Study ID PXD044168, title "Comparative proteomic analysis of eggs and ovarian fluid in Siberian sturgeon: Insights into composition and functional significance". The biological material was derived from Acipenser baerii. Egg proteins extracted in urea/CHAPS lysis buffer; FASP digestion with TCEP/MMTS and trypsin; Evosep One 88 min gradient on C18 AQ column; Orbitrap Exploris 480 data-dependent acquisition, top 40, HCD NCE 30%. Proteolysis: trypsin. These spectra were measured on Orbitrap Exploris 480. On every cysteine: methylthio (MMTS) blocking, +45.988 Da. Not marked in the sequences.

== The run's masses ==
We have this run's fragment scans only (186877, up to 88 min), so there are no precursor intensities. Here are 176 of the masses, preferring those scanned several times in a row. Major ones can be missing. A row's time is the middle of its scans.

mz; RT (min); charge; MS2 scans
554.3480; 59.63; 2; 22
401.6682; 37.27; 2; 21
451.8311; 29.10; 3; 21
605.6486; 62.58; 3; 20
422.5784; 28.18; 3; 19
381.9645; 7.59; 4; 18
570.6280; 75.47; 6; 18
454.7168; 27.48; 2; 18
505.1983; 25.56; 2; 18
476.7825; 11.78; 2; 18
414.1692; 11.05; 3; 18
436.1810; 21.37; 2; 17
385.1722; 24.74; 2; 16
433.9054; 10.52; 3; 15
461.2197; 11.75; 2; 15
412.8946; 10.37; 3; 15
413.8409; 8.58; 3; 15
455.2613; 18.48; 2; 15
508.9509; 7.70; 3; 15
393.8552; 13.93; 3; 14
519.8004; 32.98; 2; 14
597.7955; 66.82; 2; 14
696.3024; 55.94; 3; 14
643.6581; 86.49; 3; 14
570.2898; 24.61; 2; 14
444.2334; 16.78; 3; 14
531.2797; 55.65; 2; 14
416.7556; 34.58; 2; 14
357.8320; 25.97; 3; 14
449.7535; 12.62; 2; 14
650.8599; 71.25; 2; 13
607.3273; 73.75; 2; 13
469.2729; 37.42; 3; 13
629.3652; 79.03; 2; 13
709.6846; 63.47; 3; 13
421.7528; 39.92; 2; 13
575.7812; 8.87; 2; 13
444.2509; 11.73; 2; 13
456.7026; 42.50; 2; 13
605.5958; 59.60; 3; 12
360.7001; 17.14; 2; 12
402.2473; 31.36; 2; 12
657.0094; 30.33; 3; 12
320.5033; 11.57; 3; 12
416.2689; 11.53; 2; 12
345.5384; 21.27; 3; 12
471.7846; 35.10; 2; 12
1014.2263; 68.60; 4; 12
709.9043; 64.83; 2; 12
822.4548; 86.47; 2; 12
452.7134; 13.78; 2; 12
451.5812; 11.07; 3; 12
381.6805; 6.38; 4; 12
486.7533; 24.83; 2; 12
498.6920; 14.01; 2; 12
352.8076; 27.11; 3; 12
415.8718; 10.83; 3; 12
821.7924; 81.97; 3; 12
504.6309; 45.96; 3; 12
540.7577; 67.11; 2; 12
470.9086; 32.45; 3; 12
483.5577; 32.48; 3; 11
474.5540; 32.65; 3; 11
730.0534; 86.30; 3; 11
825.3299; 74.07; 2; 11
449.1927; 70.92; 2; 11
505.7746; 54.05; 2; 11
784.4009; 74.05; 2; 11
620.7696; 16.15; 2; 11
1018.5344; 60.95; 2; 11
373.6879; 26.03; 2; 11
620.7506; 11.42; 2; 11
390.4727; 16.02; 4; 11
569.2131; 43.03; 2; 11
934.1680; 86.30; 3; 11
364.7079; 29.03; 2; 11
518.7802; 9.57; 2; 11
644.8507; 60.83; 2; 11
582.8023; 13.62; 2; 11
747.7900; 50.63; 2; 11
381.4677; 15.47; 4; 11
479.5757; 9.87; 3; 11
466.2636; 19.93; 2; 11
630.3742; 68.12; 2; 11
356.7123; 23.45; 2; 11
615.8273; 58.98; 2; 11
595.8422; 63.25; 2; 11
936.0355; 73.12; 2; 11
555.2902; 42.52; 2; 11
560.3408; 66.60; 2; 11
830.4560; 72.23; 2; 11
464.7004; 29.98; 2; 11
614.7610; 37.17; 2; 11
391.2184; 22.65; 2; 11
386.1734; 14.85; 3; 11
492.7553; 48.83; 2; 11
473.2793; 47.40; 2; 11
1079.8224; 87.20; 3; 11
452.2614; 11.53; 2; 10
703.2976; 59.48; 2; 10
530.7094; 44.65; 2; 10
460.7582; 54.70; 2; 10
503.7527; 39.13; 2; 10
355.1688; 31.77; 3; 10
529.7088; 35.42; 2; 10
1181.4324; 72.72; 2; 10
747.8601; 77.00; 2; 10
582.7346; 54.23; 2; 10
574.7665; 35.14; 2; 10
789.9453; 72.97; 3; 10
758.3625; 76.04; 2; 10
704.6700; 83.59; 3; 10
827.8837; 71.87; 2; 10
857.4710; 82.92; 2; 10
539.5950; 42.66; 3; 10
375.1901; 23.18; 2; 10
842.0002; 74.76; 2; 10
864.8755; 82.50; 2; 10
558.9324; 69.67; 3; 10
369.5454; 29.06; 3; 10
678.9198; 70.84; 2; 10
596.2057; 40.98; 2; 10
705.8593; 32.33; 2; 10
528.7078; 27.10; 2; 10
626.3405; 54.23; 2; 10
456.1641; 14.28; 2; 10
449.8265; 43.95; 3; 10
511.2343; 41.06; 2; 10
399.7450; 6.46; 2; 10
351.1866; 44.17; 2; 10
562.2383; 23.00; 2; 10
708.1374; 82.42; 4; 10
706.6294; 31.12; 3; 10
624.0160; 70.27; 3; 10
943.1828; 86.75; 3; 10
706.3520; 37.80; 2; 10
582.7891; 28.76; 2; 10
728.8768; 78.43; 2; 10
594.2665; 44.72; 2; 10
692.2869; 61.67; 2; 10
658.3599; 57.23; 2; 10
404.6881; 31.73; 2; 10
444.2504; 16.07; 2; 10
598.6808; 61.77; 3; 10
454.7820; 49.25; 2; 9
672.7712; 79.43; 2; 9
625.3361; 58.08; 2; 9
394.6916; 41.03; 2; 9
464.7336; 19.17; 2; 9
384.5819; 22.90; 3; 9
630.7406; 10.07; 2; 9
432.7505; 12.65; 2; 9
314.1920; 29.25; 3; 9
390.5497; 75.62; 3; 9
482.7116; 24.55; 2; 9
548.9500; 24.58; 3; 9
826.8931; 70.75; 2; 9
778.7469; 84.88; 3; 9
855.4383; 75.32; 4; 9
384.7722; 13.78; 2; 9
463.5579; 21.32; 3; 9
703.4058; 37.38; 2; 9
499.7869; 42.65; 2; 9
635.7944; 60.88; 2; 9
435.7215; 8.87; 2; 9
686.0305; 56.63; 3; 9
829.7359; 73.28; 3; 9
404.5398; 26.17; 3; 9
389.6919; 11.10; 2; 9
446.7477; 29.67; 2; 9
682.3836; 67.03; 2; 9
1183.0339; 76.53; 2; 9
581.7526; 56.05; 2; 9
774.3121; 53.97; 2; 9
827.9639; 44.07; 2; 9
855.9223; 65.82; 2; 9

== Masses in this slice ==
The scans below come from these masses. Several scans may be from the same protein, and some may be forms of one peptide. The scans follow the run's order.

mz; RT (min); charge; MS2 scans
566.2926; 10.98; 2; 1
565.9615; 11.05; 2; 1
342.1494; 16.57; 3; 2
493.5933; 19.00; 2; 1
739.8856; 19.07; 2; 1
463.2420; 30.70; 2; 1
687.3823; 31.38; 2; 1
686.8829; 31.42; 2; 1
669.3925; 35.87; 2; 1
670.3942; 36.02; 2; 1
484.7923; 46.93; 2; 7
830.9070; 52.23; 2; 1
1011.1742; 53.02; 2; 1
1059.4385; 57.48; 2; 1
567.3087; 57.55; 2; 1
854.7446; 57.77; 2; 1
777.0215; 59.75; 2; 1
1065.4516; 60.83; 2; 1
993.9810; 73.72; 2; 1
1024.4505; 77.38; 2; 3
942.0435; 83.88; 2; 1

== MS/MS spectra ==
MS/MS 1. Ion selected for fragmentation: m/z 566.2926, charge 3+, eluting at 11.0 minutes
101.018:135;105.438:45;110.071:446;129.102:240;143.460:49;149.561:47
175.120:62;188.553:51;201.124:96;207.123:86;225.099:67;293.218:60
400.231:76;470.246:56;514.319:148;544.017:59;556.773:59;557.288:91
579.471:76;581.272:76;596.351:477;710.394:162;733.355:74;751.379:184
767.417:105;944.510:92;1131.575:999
Peptide matches: {"HSQEVVAPHNPVPQR at M+2": "90%"}
Assignments:
y5: 596.351
imm. H: 110.071
b7: 751.379
y6: 710.394
y8: 944.510
y3: 400.231
b5: 581.272
b7-H2O: 733.355
b2: 225.099
y1: 175.120

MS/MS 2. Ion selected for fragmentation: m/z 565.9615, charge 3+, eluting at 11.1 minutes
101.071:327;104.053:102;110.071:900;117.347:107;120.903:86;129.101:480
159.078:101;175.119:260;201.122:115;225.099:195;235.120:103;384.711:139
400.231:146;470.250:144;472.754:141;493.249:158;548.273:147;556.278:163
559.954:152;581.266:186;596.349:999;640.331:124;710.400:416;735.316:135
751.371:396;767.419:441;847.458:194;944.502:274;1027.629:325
Peptide matches: {"HSQEVVAPHNPVPQR at M+1": "99%"}
Assignments:
y5: 596.349
imm. H: 110.071
y6: 710.400
b7: 751.371
imm. Q: 101.071
y8: 944.502
y1: 175.119
b2: 225.099
y7: 847.458
b5: 581.266
b9 2+: 493.249
precursor-NH3 3+: 559.954
y3: 400.231
y8 2+: 472.754
int PH: 235.120

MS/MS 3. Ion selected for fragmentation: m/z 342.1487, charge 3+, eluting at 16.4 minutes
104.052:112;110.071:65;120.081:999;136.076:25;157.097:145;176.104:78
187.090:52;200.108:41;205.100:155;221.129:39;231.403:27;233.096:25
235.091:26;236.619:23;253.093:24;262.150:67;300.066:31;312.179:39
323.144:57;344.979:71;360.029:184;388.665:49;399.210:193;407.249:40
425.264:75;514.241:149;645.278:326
Peptide matches: {"FTMMDHSR": "99%"}
Assignments:
imm. F: 120.081
y5: 645.278
y3: 399.210
int TM-CO: 205.100
y4: 514.241
imm. M: 104.052
y2: 262.150
imm. H: 110.071
y5 2+: 323.144
y6 2+: 388.665
y3 2+: 200.108
a2: 221.129
int TM: 233.096
int DH: 253.093

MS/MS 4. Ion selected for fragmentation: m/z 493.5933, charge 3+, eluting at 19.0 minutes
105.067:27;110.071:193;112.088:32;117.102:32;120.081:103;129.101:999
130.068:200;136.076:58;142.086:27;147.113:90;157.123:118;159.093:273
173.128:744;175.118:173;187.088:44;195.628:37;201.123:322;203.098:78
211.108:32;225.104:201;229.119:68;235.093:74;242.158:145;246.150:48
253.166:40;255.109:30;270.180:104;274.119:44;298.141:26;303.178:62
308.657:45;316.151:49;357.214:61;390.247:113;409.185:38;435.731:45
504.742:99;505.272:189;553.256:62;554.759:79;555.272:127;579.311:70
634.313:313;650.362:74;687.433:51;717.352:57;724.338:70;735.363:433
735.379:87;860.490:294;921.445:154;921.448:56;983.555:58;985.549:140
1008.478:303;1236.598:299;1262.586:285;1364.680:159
Peptide matches: {"IKDISWTEDSKR at M+1": "99%"}
Assignments:
y6: 735.363
y5: 634.313
y8: 1008.478
y10: 1236.598
imm. W: 159.093
y4: 505.272
y1: 175.118
y11: 1364.680
y7: 921.445
y3: 390.247
y8 2+: 504.742
b3: 357.214
y6-H2O: 717.352
int DIS: 316.151
y5-H2O 2+: 308.657
y3 2+: 195.628
imm. R-NH3: 112.088
int DIS-H2O: 298.141

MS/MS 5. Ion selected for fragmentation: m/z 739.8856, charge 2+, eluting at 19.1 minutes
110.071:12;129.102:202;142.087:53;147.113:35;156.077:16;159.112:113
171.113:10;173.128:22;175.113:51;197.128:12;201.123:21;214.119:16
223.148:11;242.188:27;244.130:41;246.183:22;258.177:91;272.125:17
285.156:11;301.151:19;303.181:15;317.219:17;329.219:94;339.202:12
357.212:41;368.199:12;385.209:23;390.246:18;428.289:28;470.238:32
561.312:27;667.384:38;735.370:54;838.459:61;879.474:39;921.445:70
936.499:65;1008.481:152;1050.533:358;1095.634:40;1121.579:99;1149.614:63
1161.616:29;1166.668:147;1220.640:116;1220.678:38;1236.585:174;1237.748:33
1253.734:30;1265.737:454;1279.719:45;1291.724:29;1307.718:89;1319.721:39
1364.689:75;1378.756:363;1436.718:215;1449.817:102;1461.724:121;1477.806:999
Peptide matches: {"IKDISWTEDSKR at M+1": "99%"}
Assignments:
y10: 1236.585
y8: 1008.481
y9: 1121.579
a3: 329.219
y11: 1364.689
y7: 921.445
y6: 735.370
b3: 357.212
b2: 242.188
y3: 390.246
b3-H2O: 339.202

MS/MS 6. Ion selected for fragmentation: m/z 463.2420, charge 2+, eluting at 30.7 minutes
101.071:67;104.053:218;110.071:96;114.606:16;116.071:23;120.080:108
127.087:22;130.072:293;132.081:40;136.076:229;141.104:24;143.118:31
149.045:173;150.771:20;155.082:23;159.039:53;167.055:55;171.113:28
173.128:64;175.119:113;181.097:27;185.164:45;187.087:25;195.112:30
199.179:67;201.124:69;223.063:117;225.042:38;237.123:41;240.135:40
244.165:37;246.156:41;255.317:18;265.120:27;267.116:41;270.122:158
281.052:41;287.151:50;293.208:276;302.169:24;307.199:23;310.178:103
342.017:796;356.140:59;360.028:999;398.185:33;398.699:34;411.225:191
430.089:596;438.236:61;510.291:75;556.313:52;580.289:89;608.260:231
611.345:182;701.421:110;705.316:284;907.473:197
Peptide matches: {"QWTVTYK": "70%"}
Assignments:
imm. Y: 136.076
y3: 411.225
y5: 611.345
y2: 310.178
y4: 510.291
a1: 101.071
a2: 287.151
b3-H2O: 398.185

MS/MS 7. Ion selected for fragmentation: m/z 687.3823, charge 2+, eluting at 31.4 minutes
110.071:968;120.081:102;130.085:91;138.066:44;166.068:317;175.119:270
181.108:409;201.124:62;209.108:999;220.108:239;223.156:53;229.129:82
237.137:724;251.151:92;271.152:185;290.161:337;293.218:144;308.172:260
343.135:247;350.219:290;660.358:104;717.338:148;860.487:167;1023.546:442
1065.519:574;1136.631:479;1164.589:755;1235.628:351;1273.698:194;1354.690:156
Peptide matches: {"VHLYSIQGNTLK at M+1": "90%"}
Assignments:
imm. H: 110.071
b2: 237.137
y10: 1136.631
y9: 1023.546
b3: 350.219
y11: 1273.698
y8: 860.487
y6: 660.358
y1-NH3: 130.085

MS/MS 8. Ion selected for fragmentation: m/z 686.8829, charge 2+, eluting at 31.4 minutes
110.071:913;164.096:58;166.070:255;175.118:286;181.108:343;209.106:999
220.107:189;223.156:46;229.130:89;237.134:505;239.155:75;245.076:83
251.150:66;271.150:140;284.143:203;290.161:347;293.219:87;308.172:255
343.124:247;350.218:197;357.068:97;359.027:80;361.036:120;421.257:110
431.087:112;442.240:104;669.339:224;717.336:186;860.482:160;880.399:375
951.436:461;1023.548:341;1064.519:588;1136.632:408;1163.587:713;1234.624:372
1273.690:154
Peptide matches: {"VHLYSIQGNTLK": "85%"}
Assignments:
imm. H: 110.071
b2: 237.134
y10: 1136.632
y9: 1023.548
b3: 350.218
y8: 860.482
y11: 1273.690

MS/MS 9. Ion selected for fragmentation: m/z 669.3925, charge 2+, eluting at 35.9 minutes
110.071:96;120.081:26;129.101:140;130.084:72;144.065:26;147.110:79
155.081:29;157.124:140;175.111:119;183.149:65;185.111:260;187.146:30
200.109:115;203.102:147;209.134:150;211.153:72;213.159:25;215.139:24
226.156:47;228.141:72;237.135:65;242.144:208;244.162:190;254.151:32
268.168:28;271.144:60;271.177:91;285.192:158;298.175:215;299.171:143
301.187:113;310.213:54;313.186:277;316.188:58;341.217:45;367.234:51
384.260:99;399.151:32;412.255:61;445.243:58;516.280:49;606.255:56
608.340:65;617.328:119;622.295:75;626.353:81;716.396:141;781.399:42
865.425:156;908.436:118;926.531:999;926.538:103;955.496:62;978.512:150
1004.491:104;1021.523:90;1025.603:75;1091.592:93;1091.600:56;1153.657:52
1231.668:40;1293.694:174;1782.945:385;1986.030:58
Peptide matches: {"LAGAVPIVTAGSPGK": "98%"}
Assignments:
y10: 926.531
b4: 313.186
a4: 285.192
int AGAV: 299.171
y8: 716.396
y1-H2O: 129.101
y7: 617.328
y3: 301.187
a5: 384.260
y1: 147.110
y11: 1025.603
y1-NH3: 130.084
b5: 412.255
y5: 445.243
int VPI: 310.213
y13: 1153.657
y6: 516.280
int AVP: 268.168

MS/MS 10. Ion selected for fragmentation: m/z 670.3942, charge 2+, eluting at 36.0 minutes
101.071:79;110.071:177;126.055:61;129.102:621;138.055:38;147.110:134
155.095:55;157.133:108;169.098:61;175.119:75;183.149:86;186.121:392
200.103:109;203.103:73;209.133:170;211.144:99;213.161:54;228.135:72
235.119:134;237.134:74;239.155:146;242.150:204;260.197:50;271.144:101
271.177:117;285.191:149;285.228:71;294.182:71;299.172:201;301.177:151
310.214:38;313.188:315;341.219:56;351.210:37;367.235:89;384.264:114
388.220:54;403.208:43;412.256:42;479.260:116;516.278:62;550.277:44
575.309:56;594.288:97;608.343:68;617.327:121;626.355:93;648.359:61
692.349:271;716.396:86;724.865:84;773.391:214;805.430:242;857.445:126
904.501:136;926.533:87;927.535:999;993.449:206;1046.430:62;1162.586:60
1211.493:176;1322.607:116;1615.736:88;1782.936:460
Peptide matches: {"LAGAVPIVTAGSPGK at M+2": "90%"}
Assignments:
y10 iso1: 927.535
y1-H2O: 129.102
b4: 313.188
b3: 242.150
a4: 285.191
y7: 617.327
a5: 384.264
a2: 157.133
y10: 926.533
y8: 716.396
y6: 516.278
y4: 388.220
b5: 412.256

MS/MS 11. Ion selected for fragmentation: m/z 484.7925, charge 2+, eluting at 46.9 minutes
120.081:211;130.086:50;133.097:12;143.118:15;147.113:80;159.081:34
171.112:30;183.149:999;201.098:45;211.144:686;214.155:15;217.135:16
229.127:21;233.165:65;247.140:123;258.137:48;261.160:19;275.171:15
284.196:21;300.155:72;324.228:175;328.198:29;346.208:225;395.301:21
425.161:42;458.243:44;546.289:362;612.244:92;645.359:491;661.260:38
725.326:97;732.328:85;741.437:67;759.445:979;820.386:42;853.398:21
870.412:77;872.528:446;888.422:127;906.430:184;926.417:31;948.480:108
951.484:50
Peptide matches: not identified

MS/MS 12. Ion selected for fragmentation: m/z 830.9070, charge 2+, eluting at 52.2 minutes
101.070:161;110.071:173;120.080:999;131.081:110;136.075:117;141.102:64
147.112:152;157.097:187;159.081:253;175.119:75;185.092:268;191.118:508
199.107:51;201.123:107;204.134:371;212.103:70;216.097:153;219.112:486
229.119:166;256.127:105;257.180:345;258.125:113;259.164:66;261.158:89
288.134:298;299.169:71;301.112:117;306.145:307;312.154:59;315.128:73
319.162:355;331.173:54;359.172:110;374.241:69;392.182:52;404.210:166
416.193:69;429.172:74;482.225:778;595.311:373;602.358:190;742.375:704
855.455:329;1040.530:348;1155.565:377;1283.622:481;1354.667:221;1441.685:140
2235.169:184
Peptide matches: {"FASAGADGQIFIYDGK at M+1": "99%"}
Assignments:
imm. F: 120.080
y4: 482.225
y6: 742.375
a2: 191.118
b2: 219.112
y12: 1283.622
y10: 1155.565
y5: 595.311
y2: 204.134
y3: 319.162
y9: 1040.530
y7: 855.455
b3: 306.145
b3-H2O: 288.134
y13: 1354.667
imm. Q: 101.070
int SAG: 216.097
y1: 147.112
y14: 1441.685
int DGQ: 301.112
imm. Y: 136.075
b4-H2O: 359.172
int IF: 261.158
int AGAD: 315.128
int GQI: 299.169
b5-H2O: 416.193
int IFI: 374.241
int IYD: 392.182

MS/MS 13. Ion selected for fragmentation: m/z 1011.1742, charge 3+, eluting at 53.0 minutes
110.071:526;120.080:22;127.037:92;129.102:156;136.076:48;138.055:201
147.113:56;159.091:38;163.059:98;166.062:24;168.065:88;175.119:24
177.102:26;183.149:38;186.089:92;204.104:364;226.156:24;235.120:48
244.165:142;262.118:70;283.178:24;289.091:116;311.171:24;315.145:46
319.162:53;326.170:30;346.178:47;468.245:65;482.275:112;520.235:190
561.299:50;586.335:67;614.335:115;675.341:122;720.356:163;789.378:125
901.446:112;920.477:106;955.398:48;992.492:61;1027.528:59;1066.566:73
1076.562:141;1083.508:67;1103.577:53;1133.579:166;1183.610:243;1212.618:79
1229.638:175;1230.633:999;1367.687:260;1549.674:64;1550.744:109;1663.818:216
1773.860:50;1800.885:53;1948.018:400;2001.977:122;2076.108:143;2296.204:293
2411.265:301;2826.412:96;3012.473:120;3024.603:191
Peptide matches: {"GFGMDNLGYKPEVAAIHPGGVTVTVGGSDGK at M+1": "99%"}
Assignments:
y14: 1230.633
imm. H: 110.071
y21: 1948.018
y24: 2296.204
y15: 1367.687
b16: 1663.818
y6: 520.235
y13: 1133.579
y8: 720.356
y1-H2O: 129.102
y22: 2076.108
y12: 1076.562
y15-H2O 2+: 675.341
b15: 1550.744
y10: 920.477
y29: 2826.412
y14-H2O: 1212.618
b3: 262.118
b10: 1083.508
int PEVAA: 468.245
y1: 147.113
y3: 319.162
b17: 1800.885
b9: 955.398
int HP: 235.120
imm. Y: 136.076
int PEV: 326.170
a2: 177.102
int KP: 226.156
int PGGV: 311.171
imm. F: 120.080

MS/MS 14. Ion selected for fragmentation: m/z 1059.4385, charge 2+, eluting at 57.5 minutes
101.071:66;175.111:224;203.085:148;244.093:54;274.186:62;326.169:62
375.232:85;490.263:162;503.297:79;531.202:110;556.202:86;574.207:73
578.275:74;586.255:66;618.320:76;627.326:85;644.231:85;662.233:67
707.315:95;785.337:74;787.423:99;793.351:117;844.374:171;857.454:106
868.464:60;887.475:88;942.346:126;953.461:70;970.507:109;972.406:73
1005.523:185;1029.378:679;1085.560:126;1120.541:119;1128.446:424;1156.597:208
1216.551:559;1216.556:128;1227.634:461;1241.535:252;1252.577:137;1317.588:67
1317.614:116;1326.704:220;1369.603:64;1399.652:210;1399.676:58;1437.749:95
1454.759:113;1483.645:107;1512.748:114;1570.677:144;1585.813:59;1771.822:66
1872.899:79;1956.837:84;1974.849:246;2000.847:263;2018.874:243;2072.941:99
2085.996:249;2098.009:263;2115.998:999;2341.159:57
Peptide matches: {"MAVDESNQLVSCGMDDTVR at M+2": "50%", "MAVDESDQLVSCGMDDTVR at M+1": "30%", "MAVDESN(deam)QLVSCGMDDTVR at M+1": "10%"}
Assignments (top candidate):
y9: 1029.378
y10: 1128.446
y11: 1241.535
y4: 490.263
b2: 203.085
y14: 1570.677
y8: 942.346
y7: 793.351
y13: 1483.645
y3: 375.232
imm. Q: 101.071
y12: 1369.603
y2: 274.186

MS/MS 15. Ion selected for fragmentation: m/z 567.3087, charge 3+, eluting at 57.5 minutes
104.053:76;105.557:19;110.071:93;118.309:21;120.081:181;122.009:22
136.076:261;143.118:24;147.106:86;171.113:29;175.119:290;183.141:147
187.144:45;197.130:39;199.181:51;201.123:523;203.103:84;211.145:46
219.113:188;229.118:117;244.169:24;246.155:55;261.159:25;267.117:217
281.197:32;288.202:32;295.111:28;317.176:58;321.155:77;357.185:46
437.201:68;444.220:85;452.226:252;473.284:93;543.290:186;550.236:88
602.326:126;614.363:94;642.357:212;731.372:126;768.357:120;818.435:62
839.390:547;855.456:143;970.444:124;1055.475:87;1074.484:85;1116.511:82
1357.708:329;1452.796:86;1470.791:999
Peptide matches: {"DILLRDELEEVQAR at M+1": "99%"}
Assignments:
y12: 1470.791
a2: 201.123
y11: 1357.708
y1: 175.119
b7: 855.456
y6: 731.372
y5: 602.326
b2: 229.118
y4: 473.284
y2: 246.155
y3-NH3: 357.185

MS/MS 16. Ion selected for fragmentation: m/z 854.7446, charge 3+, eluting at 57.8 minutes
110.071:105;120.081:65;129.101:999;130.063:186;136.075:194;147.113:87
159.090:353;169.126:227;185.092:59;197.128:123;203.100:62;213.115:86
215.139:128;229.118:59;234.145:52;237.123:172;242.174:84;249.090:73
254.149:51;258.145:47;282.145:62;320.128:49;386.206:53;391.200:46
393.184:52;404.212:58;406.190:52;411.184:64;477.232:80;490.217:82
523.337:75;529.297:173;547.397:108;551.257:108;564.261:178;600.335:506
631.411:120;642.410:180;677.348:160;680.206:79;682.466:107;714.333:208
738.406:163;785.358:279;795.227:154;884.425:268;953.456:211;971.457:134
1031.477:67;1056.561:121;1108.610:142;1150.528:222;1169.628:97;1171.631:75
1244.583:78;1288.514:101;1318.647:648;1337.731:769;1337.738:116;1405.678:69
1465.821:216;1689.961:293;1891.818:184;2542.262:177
Peptide matches: {"AHDGGIYAVSWSPDSTQLLSASGDK": "99%"}
Assignments:
y1-H2O: 129.101
y13: 1318.647
imm. W: 159.090
b8: 785.358
b9: 884.425
b10-H2O: 953.456
imm. Y: 136.075
y6: 564.261
y7: 677.348
b10: 971.457
b6: 551.257
imm. H: 110.071
y1: 147.113
y5: 477.232
b12: 1244.583
y14: 1405.678
y4: 406.190
b8 2+: 393.184
int AVS: 258.145
int GGIY: 391.200

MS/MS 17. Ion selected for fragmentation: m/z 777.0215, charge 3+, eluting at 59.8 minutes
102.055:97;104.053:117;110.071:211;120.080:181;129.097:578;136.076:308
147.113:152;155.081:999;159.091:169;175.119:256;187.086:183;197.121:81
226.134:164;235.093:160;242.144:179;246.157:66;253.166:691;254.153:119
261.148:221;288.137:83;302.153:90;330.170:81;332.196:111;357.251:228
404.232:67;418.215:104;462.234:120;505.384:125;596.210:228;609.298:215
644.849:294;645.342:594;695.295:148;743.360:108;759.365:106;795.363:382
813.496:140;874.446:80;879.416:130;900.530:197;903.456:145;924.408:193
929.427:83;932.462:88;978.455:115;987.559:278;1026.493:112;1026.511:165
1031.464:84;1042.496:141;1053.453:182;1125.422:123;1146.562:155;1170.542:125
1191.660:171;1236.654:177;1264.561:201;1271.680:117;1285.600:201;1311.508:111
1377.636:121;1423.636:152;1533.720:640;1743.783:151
Peptide matches: {"GPVTDLAYSHDGAYLAVCDANK at M+3": "85%"}
Assignments:
b2: 155.081
imm. Y: 136.076
y5: 596.210
imm. H: 110.071
y1: 147.113
y16: 1743.783
y6: 695.295
y9: 1042.496
y8: 879.416
y11: 1170.542
b3: 254.153
y3: 332.196
int TDL: 330.170

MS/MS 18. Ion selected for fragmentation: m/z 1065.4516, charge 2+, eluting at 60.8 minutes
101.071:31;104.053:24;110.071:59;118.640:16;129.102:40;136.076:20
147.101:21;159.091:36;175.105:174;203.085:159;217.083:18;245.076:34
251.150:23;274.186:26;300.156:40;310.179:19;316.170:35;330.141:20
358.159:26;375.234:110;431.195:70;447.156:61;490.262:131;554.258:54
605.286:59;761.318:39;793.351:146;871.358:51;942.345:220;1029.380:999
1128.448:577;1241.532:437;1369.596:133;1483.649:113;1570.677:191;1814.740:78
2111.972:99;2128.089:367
Peptide matches: {"MAIDESNQLVSCGMDDTVR": "99%"}
Assignments:
y9: 1029.380
y10: 1128.448
y11: 1241.532
y8: 942.345
y14: 1570.677
b2: 203.085
y7: 793.351
y12: 1369.596
y4: 490.262
y13: 1483.649
y3: 375.234
y16: 1814.740
b4: 431.195
y5: 605.286
b8-H2O: 871.358
int AID: 300.156
b7: 761.318
b3: 316.170
int DE: 245.076
imm. Q: 101.071
int IDE: 358.159
y2: 274.186
imm. M: 104.053
int SNQ: 330.141
int ES: 217.083

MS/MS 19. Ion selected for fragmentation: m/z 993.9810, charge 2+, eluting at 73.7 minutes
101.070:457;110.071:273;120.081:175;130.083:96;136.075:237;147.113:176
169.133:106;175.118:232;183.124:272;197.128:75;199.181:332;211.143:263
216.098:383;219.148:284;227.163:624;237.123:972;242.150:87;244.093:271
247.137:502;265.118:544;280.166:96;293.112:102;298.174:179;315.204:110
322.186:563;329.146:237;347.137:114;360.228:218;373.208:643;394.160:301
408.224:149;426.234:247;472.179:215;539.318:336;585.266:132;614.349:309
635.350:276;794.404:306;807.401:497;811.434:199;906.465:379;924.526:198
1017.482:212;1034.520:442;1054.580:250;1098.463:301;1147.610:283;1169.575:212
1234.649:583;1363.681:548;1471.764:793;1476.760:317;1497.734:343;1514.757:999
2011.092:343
Peptide matches: {"MSQYLESLQVGDVVDFR at M+1": "95%"}
Assignments:
y11: 1234.649
y2: 322.186
y12: 1363.681
y7: 807.401
imm. Q: 101.070
y9: 1034.520
y8: 906.465
y13: 1476.760
y10: 1147.610
y5: 635.350
imm. Y: 136.075
y1: 175.118
y9-NH3: 1017.482
imm. F: 120.081
b3: 347.137

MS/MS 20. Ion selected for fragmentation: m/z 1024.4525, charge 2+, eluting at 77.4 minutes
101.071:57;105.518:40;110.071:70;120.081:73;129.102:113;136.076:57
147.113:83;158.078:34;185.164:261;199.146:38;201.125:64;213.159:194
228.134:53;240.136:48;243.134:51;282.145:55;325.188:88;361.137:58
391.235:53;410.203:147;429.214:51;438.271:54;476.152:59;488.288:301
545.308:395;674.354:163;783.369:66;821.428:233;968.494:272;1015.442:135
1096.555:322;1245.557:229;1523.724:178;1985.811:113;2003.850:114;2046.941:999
Peptide matches: {"IVTGSDDNCGAFFEGPPFK at M+1": "98%"}
Assignments:
y5: 545.308
y10: 1096.555
y4: 488.288
y8: 968.494
a2: 185.164
y7: 821.428
y11: 1245.557
b2: 213.159
y6: 674.354
precursor-NH3 2+: 1015.442
y1-H2O: 129.102
y1: 147.113
imm. F: 120.081
int VT: 201.125
int TGSD: 361.137
y3: 391.235

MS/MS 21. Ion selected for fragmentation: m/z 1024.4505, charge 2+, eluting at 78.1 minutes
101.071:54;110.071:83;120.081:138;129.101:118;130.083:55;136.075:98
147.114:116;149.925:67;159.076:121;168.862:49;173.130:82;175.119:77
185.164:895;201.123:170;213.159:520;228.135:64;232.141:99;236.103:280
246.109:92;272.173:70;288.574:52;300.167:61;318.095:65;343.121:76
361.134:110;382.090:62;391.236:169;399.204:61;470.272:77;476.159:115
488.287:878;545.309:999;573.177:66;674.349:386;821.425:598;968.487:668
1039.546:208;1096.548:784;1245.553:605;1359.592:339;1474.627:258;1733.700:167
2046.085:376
Peptide matches: {"IVTGSDDNCGAFFEGPPFK at M+1": "99%"}
Assignments:
y5: 545.309
a2: 185.164
y4: 488.287
y10: 1096.548
y8: 968.487
y11: 1245.553
y7: 821.425
b2: 213.159
y6: 674.349
y12: 1359.592
y13: 1474.627
int VT: 201.123
y3: 391.236
y16: 1733.700
imm. F: 120.081
int TG: 159.076
y1-H2O: 129.101
y1: 147.114
int TGSD: 361.134
int TGS: 246.109
int VT-CO: 173.130
int SDD: 318.095
int GPPF: 399.204

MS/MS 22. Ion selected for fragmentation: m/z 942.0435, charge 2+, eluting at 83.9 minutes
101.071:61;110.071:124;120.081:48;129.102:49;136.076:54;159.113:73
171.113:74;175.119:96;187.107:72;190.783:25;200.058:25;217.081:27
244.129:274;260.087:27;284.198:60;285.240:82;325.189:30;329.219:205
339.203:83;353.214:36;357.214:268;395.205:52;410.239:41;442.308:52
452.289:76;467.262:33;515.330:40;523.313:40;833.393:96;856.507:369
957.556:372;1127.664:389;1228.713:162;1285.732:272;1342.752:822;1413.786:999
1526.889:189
Peptide matches: {"SVGLIAGGTGITPMLQLVR": "99%"}
Assignments:
y14: 1413.786
y13: 1342.752
y10: 1127.664
y8: 957.556
y7: 856.507
b3: 244.129
y12: 1285.732
b4: 357.214
a4: 329.219
y11: 1228.713
y1: 175.119
b4-H2O: 339.203
b5-H2O: 452.289
int GL: 171.113
a2: 159.113
b2: 187.107
imm. Q: 101.071
int GLI: 284.198
y4: 515.330

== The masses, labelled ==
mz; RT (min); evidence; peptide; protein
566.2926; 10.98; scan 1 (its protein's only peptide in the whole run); HSQEVVAPHNPVPQR at M+2; Microtubule-associated protein RP/EB family member 3 (A0A444V3G8) (rests on one peptide)
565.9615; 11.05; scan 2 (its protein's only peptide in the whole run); HSQEVVAPHNPVPQR at M+1; Microtubule-associated protein RP/EB family member 3 (A0A444V3G8) (rests on one peptide)
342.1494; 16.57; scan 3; FTMMDHSR; WD repeat-containing protein 1 (A0A662YS60)
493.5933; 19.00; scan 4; IKDISWTEDSKR at M+1; WD repeat-containing protein 1 (A0A662YS60)
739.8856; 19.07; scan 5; IKDISWTEDSKR at M+1; WD repeat-containing protein 1 (A0A662YS60)
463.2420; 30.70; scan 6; QWTVTYK (uncertain); WD repeat-containing protein 1 (A0A662YS60), if the peptide is right
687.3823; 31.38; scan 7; VHLYSIQGNTLK at M+1; WD repeat-containing protein 1 (A0A662YS60)
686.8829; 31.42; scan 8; VHLYSIQGNTLK; WD repeat-containing protein 1 (A0A662YS60)
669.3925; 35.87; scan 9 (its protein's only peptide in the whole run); LAGAVPIVTAGSPGK; Intersectin-2 (A0A444TXT4) (rests on one peptide)
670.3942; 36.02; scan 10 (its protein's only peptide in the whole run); LAGAVPIVTAGSPGK at M+2; Intersectin-2 (A0A444TXT4) (rests on one peptide)
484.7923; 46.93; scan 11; no label; -
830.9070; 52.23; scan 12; FASAGADGQIFIYDGK at M+1; WD repeat-containing protein 1 (A0A662YS60)
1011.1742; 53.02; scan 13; GFGMDNLGYKPEVAAIHPGGVTVTVGGSDGK at M+1; WD repeat-containing protein 1 (A0A662YS60)
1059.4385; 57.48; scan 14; MAVDESNQLVSCGMDDTVR at M+2 (only a guess); a variant or close relative of WD repeat-containing protein 1 (A0A662YS60), if the peptide is right
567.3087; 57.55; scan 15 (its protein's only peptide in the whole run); DILLRDELEEVQAR at M+1; CYB5R1 (rests on one peptide)
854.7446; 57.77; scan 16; AHDGGIYAVSWSPDSTQLLSASGDK; WD repeat-containing protein 1 (A0A662YS60)
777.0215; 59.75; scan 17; GPVTDLAYSHDGAYLAVCDANK at M+3; WD repeat-containing protein 1 (A0A662YS60)
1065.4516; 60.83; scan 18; MAIDESNQLVSCGMDDTVR; WD repeat-containing protein 1 (A0A662YS60)
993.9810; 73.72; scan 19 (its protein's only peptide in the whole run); MSQYLESLQVGDVVDFR at M+1; CYB5R1 (rests on one peptide)
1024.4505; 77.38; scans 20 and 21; IVTGSDDNCGAFFEGPPFK at M+1; WD repeat-containing protein 1 (A0A662YS60)
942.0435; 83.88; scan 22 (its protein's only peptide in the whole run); SVGLIAGGTGITPMLQLVR; CYB5R1 (rests on one peptide)

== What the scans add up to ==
- Scans 3, 4, 5, 7, 8, 12, 13, 16, 17, 18, 20 and 21: 9 peptides of WD repeat-containing protein 1 (EOD39_11474, A0A662YS60, Acipenser ruthenus). These scans cover residues 142-153, 199-217, 220-227, 241-256, 269-293, 407-425, 474-516 and 526-547 of its 643 residues. Scans 6 and 14 may belong here too.
- Scans 15, 19 and 22: 3 peptides of NADH-cytochrome b5 reductase (CYB5R1, A0AAD8CJ41, Acipenser oxyrinchus). These scans cover residues 153-169, 200-218 and 241-254 of its 327 residues.